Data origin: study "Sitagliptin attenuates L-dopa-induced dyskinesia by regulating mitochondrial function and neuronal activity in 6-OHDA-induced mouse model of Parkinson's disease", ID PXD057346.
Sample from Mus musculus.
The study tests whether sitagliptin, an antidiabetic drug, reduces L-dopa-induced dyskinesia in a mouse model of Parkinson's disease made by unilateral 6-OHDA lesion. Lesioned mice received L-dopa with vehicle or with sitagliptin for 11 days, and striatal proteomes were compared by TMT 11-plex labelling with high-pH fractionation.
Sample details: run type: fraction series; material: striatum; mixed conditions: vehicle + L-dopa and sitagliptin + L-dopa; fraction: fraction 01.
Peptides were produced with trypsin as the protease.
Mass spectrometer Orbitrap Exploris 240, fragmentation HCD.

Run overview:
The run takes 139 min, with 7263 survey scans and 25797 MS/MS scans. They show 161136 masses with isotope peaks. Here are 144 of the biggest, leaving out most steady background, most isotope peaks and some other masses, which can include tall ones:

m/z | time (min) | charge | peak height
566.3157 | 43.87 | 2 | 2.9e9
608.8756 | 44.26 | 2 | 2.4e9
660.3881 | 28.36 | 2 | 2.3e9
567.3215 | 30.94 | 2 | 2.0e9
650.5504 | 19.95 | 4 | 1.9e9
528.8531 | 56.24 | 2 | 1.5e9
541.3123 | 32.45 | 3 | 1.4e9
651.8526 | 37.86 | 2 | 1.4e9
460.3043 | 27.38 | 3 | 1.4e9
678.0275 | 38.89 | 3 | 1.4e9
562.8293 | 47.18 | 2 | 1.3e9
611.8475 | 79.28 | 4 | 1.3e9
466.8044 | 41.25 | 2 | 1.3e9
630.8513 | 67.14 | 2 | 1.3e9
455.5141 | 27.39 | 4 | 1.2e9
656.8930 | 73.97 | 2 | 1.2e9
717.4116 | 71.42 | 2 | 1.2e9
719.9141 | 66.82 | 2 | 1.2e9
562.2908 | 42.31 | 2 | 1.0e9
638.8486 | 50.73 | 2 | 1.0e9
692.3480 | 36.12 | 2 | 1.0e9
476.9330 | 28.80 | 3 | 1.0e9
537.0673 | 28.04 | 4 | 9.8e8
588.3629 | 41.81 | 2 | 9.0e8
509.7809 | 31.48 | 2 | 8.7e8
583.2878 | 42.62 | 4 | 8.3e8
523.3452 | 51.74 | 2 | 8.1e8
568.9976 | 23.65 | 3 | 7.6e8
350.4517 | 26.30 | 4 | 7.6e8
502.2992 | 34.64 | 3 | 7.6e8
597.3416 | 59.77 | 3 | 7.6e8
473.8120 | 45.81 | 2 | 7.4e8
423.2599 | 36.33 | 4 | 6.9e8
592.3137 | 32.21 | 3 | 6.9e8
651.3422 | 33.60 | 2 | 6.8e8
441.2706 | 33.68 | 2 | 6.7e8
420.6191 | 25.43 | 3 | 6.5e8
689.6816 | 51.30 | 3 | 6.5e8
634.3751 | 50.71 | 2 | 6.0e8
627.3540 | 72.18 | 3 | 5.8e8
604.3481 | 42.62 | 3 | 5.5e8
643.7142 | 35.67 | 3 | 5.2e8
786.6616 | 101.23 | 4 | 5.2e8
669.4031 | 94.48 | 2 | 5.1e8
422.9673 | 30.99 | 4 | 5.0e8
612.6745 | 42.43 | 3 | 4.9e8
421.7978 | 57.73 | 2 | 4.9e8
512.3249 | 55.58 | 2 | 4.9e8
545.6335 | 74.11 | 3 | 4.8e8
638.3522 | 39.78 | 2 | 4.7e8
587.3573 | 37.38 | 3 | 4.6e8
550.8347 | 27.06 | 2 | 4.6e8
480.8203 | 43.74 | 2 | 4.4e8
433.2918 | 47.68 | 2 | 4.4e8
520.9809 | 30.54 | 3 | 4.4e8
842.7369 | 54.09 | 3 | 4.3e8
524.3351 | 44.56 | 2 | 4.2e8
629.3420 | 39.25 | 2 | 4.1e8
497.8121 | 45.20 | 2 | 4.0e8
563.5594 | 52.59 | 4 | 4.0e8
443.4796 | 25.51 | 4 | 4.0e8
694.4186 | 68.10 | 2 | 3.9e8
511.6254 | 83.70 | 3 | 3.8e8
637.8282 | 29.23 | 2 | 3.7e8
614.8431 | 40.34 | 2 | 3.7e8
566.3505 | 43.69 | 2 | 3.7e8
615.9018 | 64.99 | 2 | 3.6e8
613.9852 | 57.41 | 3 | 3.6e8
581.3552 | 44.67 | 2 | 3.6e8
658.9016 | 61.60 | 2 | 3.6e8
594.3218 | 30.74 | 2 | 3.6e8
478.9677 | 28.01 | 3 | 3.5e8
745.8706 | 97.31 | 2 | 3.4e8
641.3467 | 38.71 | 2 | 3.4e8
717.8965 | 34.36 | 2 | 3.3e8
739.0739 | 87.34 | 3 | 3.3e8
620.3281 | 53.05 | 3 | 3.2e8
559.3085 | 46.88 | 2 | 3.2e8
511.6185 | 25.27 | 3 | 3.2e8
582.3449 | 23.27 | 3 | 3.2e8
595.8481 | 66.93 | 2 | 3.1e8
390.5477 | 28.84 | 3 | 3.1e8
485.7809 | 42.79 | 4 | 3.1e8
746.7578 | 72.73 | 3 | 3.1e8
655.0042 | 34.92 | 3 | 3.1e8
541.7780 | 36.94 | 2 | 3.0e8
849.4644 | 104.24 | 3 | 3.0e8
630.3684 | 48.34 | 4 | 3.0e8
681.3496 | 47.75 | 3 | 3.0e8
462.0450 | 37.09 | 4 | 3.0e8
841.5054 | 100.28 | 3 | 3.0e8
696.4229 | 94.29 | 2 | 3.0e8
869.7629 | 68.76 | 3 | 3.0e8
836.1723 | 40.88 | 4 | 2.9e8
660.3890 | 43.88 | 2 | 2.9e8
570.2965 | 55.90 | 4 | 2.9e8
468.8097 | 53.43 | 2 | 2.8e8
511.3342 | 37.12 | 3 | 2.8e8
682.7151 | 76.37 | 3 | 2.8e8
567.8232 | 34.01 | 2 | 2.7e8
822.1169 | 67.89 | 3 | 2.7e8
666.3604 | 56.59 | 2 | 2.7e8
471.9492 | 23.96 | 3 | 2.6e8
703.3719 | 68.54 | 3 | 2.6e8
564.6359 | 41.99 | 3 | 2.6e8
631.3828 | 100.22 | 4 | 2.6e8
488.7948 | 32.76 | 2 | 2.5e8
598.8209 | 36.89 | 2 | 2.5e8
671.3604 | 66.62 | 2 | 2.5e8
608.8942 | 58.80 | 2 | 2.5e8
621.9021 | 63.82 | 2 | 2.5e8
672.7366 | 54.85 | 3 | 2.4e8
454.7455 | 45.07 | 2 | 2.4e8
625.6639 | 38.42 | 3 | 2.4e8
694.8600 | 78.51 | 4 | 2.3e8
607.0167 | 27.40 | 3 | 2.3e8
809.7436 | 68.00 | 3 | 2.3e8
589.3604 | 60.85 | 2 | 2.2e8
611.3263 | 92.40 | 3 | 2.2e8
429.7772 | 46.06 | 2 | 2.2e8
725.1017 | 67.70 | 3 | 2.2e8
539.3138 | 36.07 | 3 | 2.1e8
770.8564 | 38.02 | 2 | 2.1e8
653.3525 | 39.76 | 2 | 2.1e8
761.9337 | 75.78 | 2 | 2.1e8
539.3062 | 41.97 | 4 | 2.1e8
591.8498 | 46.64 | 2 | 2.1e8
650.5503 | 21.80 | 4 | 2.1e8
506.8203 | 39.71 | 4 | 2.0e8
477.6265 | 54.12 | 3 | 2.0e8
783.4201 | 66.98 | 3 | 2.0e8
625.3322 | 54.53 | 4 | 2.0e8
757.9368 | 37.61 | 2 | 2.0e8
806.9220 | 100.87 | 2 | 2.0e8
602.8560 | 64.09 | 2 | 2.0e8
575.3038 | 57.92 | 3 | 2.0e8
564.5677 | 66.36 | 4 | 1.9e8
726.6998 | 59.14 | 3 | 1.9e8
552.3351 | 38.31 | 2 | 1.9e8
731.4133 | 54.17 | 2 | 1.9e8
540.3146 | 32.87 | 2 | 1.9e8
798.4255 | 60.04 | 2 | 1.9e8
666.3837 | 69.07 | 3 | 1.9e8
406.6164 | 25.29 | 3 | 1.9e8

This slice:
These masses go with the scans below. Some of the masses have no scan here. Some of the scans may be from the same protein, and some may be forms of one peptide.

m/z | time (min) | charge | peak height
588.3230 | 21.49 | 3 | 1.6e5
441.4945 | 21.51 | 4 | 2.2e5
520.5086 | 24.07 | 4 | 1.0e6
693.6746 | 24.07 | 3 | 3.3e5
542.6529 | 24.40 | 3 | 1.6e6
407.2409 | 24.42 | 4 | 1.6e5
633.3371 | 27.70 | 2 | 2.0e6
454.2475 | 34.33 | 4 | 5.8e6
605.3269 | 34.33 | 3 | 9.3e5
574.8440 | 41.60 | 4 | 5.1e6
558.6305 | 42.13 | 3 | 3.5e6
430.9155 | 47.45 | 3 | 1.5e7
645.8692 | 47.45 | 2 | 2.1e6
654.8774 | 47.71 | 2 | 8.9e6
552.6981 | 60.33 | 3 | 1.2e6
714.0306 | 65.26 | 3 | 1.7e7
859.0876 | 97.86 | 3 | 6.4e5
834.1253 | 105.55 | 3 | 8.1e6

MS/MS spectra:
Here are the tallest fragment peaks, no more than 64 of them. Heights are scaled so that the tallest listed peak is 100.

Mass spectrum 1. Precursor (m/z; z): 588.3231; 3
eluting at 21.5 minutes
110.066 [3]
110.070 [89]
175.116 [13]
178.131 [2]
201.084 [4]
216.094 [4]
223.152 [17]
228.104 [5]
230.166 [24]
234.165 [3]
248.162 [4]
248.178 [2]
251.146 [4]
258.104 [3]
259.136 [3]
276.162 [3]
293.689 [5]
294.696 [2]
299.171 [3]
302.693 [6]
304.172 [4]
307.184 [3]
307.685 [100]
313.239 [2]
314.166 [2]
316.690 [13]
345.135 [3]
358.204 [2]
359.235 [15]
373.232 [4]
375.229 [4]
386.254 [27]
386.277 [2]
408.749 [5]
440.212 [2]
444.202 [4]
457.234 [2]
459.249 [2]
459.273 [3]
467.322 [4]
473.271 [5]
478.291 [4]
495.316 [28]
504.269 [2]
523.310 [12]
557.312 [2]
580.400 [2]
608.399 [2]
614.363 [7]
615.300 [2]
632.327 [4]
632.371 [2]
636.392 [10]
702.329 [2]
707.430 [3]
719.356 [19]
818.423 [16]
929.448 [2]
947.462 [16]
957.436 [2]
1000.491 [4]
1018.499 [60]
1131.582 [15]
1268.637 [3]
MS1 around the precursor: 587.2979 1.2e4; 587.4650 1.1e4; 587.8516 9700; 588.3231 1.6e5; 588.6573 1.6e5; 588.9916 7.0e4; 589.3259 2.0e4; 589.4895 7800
Interpretation: HK[TMT6plex]HIAEVSQEVTR (high, 99%)
Explained peaks:
ion	m/z
y1	175.116
y2	276.162
y3	375.229
y4	504.269
y5	632.327
y6	719.356
y7	818.423
y8	947.462
y9	1018.499
y10	1131.582
y11	1268.637
b2	495.316
b2++	248.162
b3	632.371
b3++	316.690
b4++	373.232
b5++	408.749
b6++	473.271
y2-NH3	259.136
y3-NH3	358.204
y5-NH3	615.300
y6-NH3	702.329
y8-H2O	929.448
y9-H2O	1000.491
b2-NH3	478.291
b3-H2O	614.363
b3-H2O++	307.685
b8-H2O++	557.312
a2	467.322
internal-AE	201.084
internal-SQ	216.094
internal-HI-CO	223.152
internal-HI	251.146
internal-QE	258.104
internal-IAE	314.166
internal-SQE	345.135
internal-EVSQ	444.202
internal-K[TMT6plex]HI	608.399
imm(H)	110.070
cleaved tag	230.166

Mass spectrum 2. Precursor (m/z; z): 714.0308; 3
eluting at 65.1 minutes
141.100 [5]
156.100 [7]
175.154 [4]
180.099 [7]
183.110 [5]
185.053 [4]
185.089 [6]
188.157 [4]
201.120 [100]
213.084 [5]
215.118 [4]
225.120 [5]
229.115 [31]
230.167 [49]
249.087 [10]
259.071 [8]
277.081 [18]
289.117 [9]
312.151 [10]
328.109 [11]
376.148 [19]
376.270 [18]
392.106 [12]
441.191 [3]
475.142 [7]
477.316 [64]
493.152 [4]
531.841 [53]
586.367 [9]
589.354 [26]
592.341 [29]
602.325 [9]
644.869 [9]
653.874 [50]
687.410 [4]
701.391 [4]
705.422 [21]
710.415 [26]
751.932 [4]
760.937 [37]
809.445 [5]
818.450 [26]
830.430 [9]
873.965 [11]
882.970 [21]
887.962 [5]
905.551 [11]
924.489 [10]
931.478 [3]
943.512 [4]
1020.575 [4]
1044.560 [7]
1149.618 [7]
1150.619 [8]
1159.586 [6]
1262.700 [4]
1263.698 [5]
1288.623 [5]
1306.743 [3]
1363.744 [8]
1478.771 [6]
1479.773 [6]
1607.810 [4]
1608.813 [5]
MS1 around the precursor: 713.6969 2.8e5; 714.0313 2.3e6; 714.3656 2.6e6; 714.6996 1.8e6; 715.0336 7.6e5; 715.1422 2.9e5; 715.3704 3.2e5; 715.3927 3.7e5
Interpretation: DIM[Oxidation]EDTIEDK[TMT6plex]LDTK[TMT6plex] (high, 99%)
Explained peaks:
ion	m/z
y1	376.270
y2	477.316
y3	592.341
y4	705.422
y5++	531.841
y6++	589.354
y7	1306.743
y7++	653.874
y8++	710.415
y9++	760.937
y10++	818.450
y11++	882.970
b2	229.115
b3	376.148
y4-H2O	687.410
y7-H2O++	644.869
y9-H2O++	751.932
y10-H2O++	809.445
y11-H2O++	873.965
b3-CH4SO	312.151
b4-CH4SO	441.191
a2	201.120
internal-M[Oxidation]E-CO	249.087
internal-M[Oxidation]E-H2O	259.071
internal-M[Oxidation]E	277.081
internal-M[Oxidation]ED	392.106
internal-M[Oxidation]EDT	493.152
internal-DK[TMT6plex]L	586.367
internal-EDK[TMT6plex]	602.325
internal-DK[TMT6plex]LD	701.391
cleaved tag	230.167

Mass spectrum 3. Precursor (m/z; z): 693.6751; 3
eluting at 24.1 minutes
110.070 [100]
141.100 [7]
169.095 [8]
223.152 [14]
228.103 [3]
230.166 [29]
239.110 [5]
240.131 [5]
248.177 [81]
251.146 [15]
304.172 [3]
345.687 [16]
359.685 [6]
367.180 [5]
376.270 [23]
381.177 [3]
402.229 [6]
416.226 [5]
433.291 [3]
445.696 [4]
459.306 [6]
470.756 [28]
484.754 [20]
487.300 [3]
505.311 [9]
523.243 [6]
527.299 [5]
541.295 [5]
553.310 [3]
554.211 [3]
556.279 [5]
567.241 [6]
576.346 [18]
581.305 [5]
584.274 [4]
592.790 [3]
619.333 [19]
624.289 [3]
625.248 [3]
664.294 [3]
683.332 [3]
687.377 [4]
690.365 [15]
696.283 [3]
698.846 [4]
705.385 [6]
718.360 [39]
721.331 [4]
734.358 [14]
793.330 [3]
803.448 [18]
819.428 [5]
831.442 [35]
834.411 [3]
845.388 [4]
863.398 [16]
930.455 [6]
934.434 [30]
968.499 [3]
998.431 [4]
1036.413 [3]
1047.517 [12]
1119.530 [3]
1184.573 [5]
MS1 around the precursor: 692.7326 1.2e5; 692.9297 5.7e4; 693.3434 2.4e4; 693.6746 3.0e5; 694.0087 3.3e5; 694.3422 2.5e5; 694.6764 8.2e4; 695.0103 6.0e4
Interpretation: [TMT6plex]-YSTHLHLAEDC[Carbamidomethyl]M[Oxidation]K[TMT6plex] (high, 99%)
Explained peaks:
ion	m/z
y1	376.270
y3	683.332
y6	998.431
b3	581.305
b4	718.360
b4++	359.685
b5	831.442
b5++	416.226
b6	968.499
b6++	484.754
b7++	541.295
b10++	698.846
y2-CH4SO	459.306
y3-CH4SO	619.333
y4-CH4SO	734.358
y5-CH4SO	863.398
y6-CH4SO	934.434
y7-CH4SO	1047.517
y8-CH4SO	1184.573
a3	553.310
a4	690.365
a5	803.448
imm(H)	110.070
cleaved tag	230.166

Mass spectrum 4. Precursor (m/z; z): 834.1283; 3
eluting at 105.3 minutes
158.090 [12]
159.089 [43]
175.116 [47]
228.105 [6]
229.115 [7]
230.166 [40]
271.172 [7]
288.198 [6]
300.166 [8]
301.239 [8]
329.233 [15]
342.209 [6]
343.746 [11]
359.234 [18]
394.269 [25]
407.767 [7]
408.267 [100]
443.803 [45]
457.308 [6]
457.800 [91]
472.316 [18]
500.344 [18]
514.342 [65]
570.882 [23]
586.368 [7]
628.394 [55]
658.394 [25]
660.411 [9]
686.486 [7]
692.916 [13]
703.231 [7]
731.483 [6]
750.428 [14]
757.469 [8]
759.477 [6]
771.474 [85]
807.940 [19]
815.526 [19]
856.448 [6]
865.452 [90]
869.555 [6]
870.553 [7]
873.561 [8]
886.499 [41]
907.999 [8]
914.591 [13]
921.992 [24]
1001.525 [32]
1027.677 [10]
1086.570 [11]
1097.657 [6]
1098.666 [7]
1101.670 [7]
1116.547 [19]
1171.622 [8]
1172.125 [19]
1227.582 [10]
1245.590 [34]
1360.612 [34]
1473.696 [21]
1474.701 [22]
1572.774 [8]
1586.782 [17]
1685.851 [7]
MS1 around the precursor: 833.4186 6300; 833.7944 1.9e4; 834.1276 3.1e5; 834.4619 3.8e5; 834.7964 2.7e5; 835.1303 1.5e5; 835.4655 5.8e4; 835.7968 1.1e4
Interpretation: [TMT6plex]-VK[TMT6plex]EVLLDEDDDLWIALR (high, 99%)
Explained peaks:
ion	m/z
y1	175.116
y2	288.198
y3	359.234
y4	472.316
y5	658.394
y6	771.474
y7	886.499
y8	1001.525
y9	1116.547
y10	1245.590
y11	1360.612
y12	1473.696
y13	1586.782
y14	1685.851
y16++	1086.570
b1	329.233
b2	686.486
b2++	343.746
b3	815.526
b3++	408.267
b4	914.591
b4++	457.800
b5	1027.677
b5++	514.342
b6++	570.882
b7++	628.394
b8++	692.916
b9++	750.428
b10++	807.940
b11++	865.452
b12++	921.992
y1-NH3	158.090
y2-NH3	271.172
y3-NH3	342.209
y10-H2O	1227.582
b11-H2O++	856.448
a1	301.239
internal-EV	229.115
internal-LW	300.166
internal-K[TMT6plex]EV	586.368
imm(W)	159.089
cleaved tag	230.166
y12 13C	1474.701

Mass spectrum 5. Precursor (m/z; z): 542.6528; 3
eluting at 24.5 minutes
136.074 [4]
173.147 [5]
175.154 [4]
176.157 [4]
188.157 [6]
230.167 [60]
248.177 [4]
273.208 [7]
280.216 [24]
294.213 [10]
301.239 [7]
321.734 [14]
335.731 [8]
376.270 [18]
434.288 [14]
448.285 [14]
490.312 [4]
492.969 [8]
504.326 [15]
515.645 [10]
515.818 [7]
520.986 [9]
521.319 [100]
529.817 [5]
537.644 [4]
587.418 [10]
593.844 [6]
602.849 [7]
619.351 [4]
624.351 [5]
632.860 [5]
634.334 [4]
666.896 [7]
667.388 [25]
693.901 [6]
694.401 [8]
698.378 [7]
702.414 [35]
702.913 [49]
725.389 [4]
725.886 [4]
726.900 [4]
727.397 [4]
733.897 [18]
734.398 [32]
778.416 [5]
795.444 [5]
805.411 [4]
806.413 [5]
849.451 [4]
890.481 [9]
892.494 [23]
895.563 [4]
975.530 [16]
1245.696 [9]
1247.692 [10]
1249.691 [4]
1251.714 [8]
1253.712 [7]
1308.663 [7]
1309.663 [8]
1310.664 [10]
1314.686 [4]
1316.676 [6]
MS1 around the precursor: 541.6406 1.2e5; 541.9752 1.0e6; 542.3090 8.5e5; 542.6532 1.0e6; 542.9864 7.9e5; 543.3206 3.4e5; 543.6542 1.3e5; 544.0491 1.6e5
Interpretation: [TMT6plex]-K[TMT6plex]M[Oxidation]PQYQK[TMT6plex] (high, 99%)
Explained peaks:
ion	m/z
y1	376.270
y2	504.326
y3	667.388
y4	795.444
y5	892.494
b1	587.418
b1++	294.213
y4-NH3	778.416
y6-CH4SO	975.530
b4-CH4SO	895.563
p-CH4SO+++	521.319
imm(Y)	136.074
cleaved tag	230.167

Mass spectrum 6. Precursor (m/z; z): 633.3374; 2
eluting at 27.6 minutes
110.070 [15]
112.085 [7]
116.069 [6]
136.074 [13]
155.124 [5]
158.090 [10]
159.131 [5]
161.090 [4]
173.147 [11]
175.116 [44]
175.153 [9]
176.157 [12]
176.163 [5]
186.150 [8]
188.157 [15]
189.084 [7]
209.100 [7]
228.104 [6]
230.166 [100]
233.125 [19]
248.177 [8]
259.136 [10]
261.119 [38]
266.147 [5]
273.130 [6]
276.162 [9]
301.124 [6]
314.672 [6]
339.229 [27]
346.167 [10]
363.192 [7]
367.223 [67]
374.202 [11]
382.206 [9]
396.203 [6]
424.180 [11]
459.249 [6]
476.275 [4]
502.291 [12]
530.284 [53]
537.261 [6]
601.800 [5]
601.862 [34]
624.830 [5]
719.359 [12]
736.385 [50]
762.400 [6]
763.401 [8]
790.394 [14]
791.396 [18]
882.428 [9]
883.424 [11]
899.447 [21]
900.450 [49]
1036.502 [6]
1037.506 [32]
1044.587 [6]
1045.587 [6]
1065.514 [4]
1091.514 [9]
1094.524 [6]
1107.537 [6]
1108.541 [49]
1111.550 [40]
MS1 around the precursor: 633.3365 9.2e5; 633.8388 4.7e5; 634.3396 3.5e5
Interpretation: [TMT6plex]-HYPYISTR (high, 99%)
Explained peaks:
ion	m/z
y1	175.116
y2	276.162
y3	363.192
y4	476.275
y6	736.385
y7	899.447
b1	367.223
b2	530.284
b4	790.394
y1-NH3	158.090
y2-NH3	259.136
y3-NH3	346.167
y4-NH3	459.249
y6-NH3	719.359
y7-NH3	882.428
a1	339.229
a2	502.291
a4	762.400
internal-PYI	374.202
internal-YPY	424.180
internal-YPYI	537.261
imm(H)	110.070
imm(R-NH3)	112.085
imm(Y)	136.074
cleaved tag	230.166

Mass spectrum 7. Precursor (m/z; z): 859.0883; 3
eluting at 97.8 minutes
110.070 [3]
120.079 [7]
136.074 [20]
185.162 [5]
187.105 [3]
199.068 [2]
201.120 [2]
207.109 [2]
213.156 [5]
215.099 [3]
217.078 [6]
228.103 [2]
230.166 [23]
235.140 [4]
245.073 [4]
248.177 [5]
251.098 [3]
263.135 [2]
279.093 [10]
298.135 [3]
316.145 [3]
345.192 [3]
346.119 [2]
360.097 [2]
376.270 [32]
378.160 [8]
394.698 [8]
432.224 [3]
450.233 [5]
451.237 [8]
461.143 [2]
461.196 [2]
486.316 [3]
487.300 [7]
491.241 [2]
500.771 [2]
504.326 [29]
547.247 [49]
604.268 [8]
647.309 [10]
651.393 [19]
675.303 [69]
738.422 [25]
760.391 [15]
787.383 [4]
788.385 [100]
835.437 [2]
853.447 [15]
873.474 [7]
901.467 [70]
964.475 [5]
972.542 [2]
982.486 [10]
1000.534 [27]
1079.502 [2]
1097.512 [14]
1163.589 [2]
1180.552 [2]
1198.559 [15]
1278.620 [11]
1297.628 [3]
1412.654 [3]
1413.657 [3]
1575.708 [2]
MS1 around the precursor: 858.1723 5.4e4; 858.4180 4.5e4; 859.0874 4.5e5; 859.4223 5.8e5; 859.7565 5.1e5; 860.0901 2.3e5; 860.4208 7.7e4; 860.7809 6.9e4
Interpretation: no reliable match

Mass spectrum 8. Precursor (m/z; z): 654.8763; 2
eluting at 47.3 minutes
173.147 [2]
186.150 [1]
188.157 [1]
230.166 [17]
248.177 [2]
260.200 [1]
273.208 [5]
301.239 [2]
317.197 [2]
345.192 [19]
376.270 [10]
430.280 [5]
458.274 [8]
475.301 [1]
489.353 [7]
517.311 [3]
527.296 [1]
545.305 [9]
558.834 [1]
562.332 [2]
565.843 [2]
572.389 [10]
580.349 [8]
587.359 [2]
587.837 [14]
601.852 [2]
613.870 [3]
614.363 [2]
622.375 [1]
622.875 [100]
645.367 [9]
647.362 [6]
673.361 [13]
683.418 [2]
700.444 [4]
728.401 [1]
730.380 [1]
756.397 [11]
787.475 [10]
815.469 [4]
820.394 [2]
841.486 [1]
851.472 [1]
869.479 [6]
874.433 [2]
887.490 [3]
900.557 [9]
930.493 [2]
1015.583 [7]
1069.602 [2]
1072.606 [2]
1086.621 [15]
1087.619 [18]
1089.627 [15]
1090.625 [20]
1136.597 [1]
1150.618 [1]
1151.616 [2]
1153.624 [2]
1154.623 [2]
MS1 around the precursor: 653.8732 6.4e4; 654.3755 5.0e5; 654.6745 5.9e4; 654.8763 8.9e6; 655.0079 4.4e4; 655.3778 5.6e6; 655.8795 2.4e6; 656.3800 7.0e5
Interpretation: [TMT6plex]-DLSQM[Oxidation]LK[TMT6plex] (fairly high, 95%)
Explained peaks:
ion	m/z
y1	376.270
y2	489.353
y5	851.472
b1	345.192
b2	458.274
b3	545.305
b4	673.361
b5	820.394
y3-CH4SO	572.389
y4-CH4SO	700.444
y5-CH4SO	787.475
y6-CH4SO	900.557
b3-H2O	527.296
b5-CH4SO	756.397
b6-CH4SO	869.479
a1	317.197
a2	430.280
a3	517.311
a4	645.367
p-CH4SO++	622.875
cleaved tag	230.166

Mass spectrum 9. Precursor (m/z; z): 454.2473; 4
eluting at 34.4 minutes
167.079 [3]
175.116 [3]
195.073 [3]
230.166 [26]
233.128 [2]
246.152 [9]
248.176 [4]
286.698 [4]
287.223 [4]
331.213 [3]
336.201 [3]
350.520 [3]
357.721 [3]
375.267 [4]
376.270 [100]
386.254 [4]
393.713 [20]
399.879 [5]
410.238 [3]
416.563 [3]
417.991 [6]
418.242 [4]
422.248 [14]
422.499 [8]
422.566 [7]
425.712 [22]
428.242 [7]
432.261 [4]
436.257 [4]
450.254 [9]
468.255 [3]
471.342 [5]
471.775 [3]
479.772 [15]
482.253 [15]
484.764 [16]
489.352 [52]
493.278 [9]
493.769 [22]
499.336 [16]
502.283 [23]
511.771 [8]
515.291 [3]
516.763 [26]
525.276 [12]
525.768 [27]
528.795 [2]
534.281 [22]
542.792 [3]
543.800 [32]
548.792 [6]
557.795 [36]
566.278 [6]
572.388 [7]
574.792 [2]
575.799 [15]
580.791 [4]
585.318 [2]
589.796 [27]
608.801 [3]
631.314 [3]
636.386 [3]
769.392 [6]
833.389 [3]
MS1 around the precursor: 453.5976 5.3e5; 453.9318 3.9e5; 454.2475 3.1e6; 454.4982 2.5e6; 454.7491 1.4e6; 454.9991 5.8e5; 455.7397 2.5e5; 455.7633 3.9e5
Interpretation: [TMT6plex]-TTM[Oxidation]RDLSQM[Oxidation]LK[TMT6plex] (high, 99%)
Explained peaks:
ion	m/z
y1	376.270
y2	489.352
y3	636.386
b1	331.213
b2	432.261
b5++	425.712
b6++	482.253
b7++	525.768
b8++	589.796
y2-H2O	471.342
y3-CH4SO	572.388
b3-CH4SO	515.291
b5-NH3	833.389
b7-H2O++	516.763
b8-H2O++	580.791
cleaved tag	230.166

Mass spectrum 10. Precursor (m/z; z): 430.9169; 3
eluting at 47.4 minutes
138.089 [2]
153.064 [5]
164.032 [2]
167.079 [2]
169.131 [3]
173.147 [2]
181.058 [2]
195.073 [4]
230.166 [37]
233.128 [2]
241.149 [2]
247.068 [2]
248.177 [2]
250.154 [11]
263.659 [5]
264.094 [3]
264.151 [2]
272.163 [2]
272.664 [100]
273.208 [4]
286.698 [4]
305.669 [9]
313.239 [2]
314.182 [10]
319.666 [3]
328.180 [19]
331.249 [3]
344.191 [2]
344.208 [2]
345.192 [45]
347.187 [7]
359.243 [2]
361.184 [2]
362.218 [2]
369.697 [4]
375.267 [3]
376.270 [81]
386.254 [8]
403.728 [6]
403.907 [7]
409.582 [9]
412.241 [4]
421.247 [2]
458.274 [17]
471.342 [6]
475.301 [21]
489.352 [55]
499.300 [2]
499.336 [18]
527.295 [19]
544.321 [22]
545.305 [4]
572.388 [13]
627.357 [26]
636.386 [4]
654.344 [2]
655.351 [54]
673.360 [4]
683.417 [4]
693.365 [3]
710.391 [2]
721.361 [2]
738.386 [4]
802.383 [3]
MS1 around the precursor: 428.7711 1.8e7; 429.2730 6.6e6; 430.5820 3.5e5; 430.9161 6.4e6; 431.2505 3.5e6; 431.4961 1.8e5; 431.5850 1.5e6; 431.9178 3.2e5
Relative to scan 8, this peptide measures about 18.01 Da lighter. Recurring here: scan 8's b1, b2, y1 and y2. Moved by the same mass: scan 8's b3 to 527.295, b4 to 655.351, b5 to 802.383.
Interpretation: [TMT6plex]-DLS[Dehydrated]QM[Oxidation]LK[TMT6plex] (fairly high, 85%)
Explained peaks:
ion	m/z
y1	376.270
y2	489.352
y3	636.386
b1	345.192
b2	458.274
b3	527.295
b4	655.351
b5	802.383
y1-NH3	359.243
y2-H2O	471.342
y3-CH4SO	572.388
b5-CH4SO	738.386
a3	499.300
a4	627.357
p-CH4SO+++	409.582
cleaved tag	230.166

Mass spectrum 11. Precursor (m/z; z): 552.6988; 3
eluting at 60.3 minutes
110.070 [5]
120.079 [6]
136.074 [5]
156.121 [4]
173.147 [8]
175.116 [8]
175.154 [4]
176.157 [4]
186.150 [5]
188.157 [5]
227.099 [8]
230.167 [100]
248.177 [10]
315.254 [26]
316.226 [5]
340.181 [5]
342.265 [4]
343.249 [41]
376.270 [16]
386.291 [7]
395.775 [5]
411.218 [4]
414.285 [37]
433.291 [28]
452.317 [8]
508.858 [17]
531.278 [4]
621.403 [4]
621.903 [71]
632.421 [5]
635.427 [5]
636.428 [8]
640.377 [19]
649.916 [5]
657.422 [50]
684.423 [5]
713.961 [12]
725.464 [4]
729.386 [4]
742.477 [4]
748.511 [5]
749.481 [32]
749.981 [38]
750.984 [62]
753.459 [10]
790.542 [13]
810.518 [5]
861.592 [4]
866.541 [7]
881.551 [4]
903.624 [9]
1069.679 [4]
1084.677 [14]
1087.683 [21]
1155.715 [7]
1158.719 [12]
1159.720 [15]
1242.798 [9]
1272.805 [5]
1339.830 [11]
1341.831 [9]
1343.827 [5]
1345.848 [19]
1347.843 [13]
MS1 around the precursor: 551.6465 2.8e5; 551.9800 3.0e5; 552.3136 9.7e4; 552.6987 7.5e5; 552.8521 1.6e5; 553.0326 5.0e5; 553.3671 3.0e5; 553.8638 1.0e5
Interpretation: [TMT6plex]-IAPEILK[TMT6plex]GK[TMT6plex] (high, 99%)
Explained peaks:
ion	m/z
y1	376.270
y2	433.291
y3	790.542
y3++	395.775
y4	903.624
y4++	452.317
y5++	508.858
y7	1242.798
y7++	621.903
y8++	657.422
b1	343.249
b2	414.285
b4	640.377
b5	753.459
b6	866.541
a1	315.254
a2	386.291
a5	725.464
internal-PE	227.099
internal-PEI	340.181
internal-APEI	411.218
internal-PEILK[TMT6plex]	810.518
cleaved tag	230.167

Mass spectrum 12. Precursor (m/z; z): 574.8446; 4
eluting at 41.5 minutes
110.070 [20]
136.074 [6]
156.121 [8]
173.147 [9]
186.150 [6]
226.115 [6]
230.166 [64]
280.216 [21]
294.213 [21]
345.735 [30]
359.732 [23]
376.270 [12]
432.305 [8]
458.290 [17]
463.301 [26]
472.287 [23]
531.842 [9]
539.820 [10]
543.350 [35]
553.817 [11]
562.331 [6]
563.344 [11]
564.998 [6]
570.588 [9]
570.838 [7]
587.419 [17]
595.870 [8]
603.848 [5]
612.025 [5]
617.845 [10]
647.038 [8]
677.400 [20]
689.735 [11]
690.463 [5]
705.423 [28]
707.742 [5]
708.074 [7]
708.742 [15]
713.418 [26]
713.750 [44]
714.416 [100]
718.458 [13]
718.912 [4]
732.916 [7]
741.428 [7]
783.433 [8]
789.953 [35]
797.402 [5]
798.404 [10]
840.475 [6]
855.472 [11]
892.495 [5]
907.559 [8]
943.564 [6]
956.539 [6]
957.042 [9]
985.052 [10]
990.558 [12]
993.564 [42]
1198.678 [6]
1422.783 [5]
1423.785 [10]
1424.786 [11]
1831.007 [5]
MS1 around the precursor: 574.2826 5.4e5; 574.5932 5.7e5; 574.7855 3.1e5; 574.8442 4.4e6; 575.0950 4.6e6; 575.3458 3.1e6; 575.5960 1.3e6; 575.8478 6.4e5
Relative to scan 5, the neutral mass is about 670.41 Da heavier. Shared peaks include that scan's b1, b1++ and y1.
Interpretation: [TMT6plex]-K[TMT6plex]MPQYQK[TMT6plex]ELSK[TMT6plex] (high, 99%)
Explained peaks:
ion	m/z
y1	376.270
y2	463.301
y4	705.423
y5++	531.842
y6++	595.870
y7++	677.400
y8++	741.428
y9++	789.953
y10++	855.472
b1	587.419
b1++	294.213
b2	718.458
b2++	359.732
b4	943.564
b4++	472.287
b5++	553.817
b6++	617.845
b9+++	612.025
y8-NH3++	732.916
a2	690.463
p-NH3++++	570.588
imm(Y)	136.074
cleaved tag	230.166
p-NH3++++ 13C	570.838

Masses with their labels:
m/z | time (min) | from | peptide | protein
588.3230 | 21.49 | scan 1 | HK[TMT6plex]HIAEVSQEVTR | Stxbp1
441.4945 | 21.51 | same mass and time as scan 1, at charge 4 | HK[TMT6plex]HIAEVSQEVTR | Stxbp1
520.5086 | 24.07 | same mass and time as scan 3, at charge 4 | [TMT6plex]-YSTHLHLAEDC[Carbamidomethyl]M[Oxidation]K[TMT6plex] | Stxbp1
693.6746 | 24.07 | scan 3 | [TMT6plex]-YSTHLHLAEDC[Carbamidomethyl]M[Oxidation]K[TMT6plex] | Stxbp1
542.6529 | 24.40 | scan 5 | [TMT6plex]-K[TMT6plex]M[Oxidation]PQYQK[TMT6plex] | Stxbp1 (or a close relative)
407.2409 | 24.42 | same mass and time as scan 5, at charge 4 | [TMT6plex]-K[TMT6plex]M[Oxidation]PQYQK[TMT6plex] | Stxbp1 (or a close relative)
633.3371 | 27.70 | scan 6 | [TMT6plex]-HYPYISTR | Stxbp1
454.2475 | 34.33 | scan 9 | [TMT6plex]-TTM[Oxidation]RDLSQM[Oxidation]LK[TMT6plex] | Stxbp1
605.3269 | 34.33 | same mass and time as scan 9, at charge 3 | [TMT6plex]-TTM[Oxidation]RDLSQM[Oxidation]LK[TMT6plex] | Stxbp1
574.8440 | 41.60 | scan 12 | [TMT6plex]-K[TMT6plex]MPQYQK[TMT6plex]ELSK[TMT6plex] | Stxbp1
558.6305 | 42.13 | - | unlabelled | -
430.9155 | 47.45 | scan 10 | [TMT6plex]-DLS[Dehydrated]QM[Oxidation]LK[TMT6plex] | Stxbp1 (or a close relative)
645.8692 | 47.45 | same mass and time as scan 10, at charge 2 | [TMT6plex]-DLS[Dehydrated]QM[Oxidation]LK[TMT6plex] | Stxbp1 (or a close relative)
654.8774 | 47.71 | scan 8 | [TMT6plex]-DLSQM[Oxidation]LK[TMT6plex] | Stxbp1 (or a close relative)
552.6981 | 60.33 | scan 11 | [TMT6plex]-IAPEILK[TMT6plex]GK[TMT6plex] | Bpgm
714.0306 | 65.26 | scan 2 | DIM[Oxidation]EDTIEDK[TMT6plex]LDTK[TMT6plex] | Stxbp1
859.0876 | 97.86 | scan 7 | unlabelled | -
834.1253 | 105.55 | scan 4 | [TMT6plex]-VK[TMT6plex]EVLLDEDDDLWIALR | Stxbp1

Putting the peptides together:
- Scans 1, 2, 3, 4, 5, 6, 8, 9, 10 and 12: 9 peptides of Syntaxin-binding protein 1 (Stxbp1, O08599). These scans cover residues 276-305, 322-356 and 484-505 of its 594 residues. 2 of the peptides could also come from a close relative.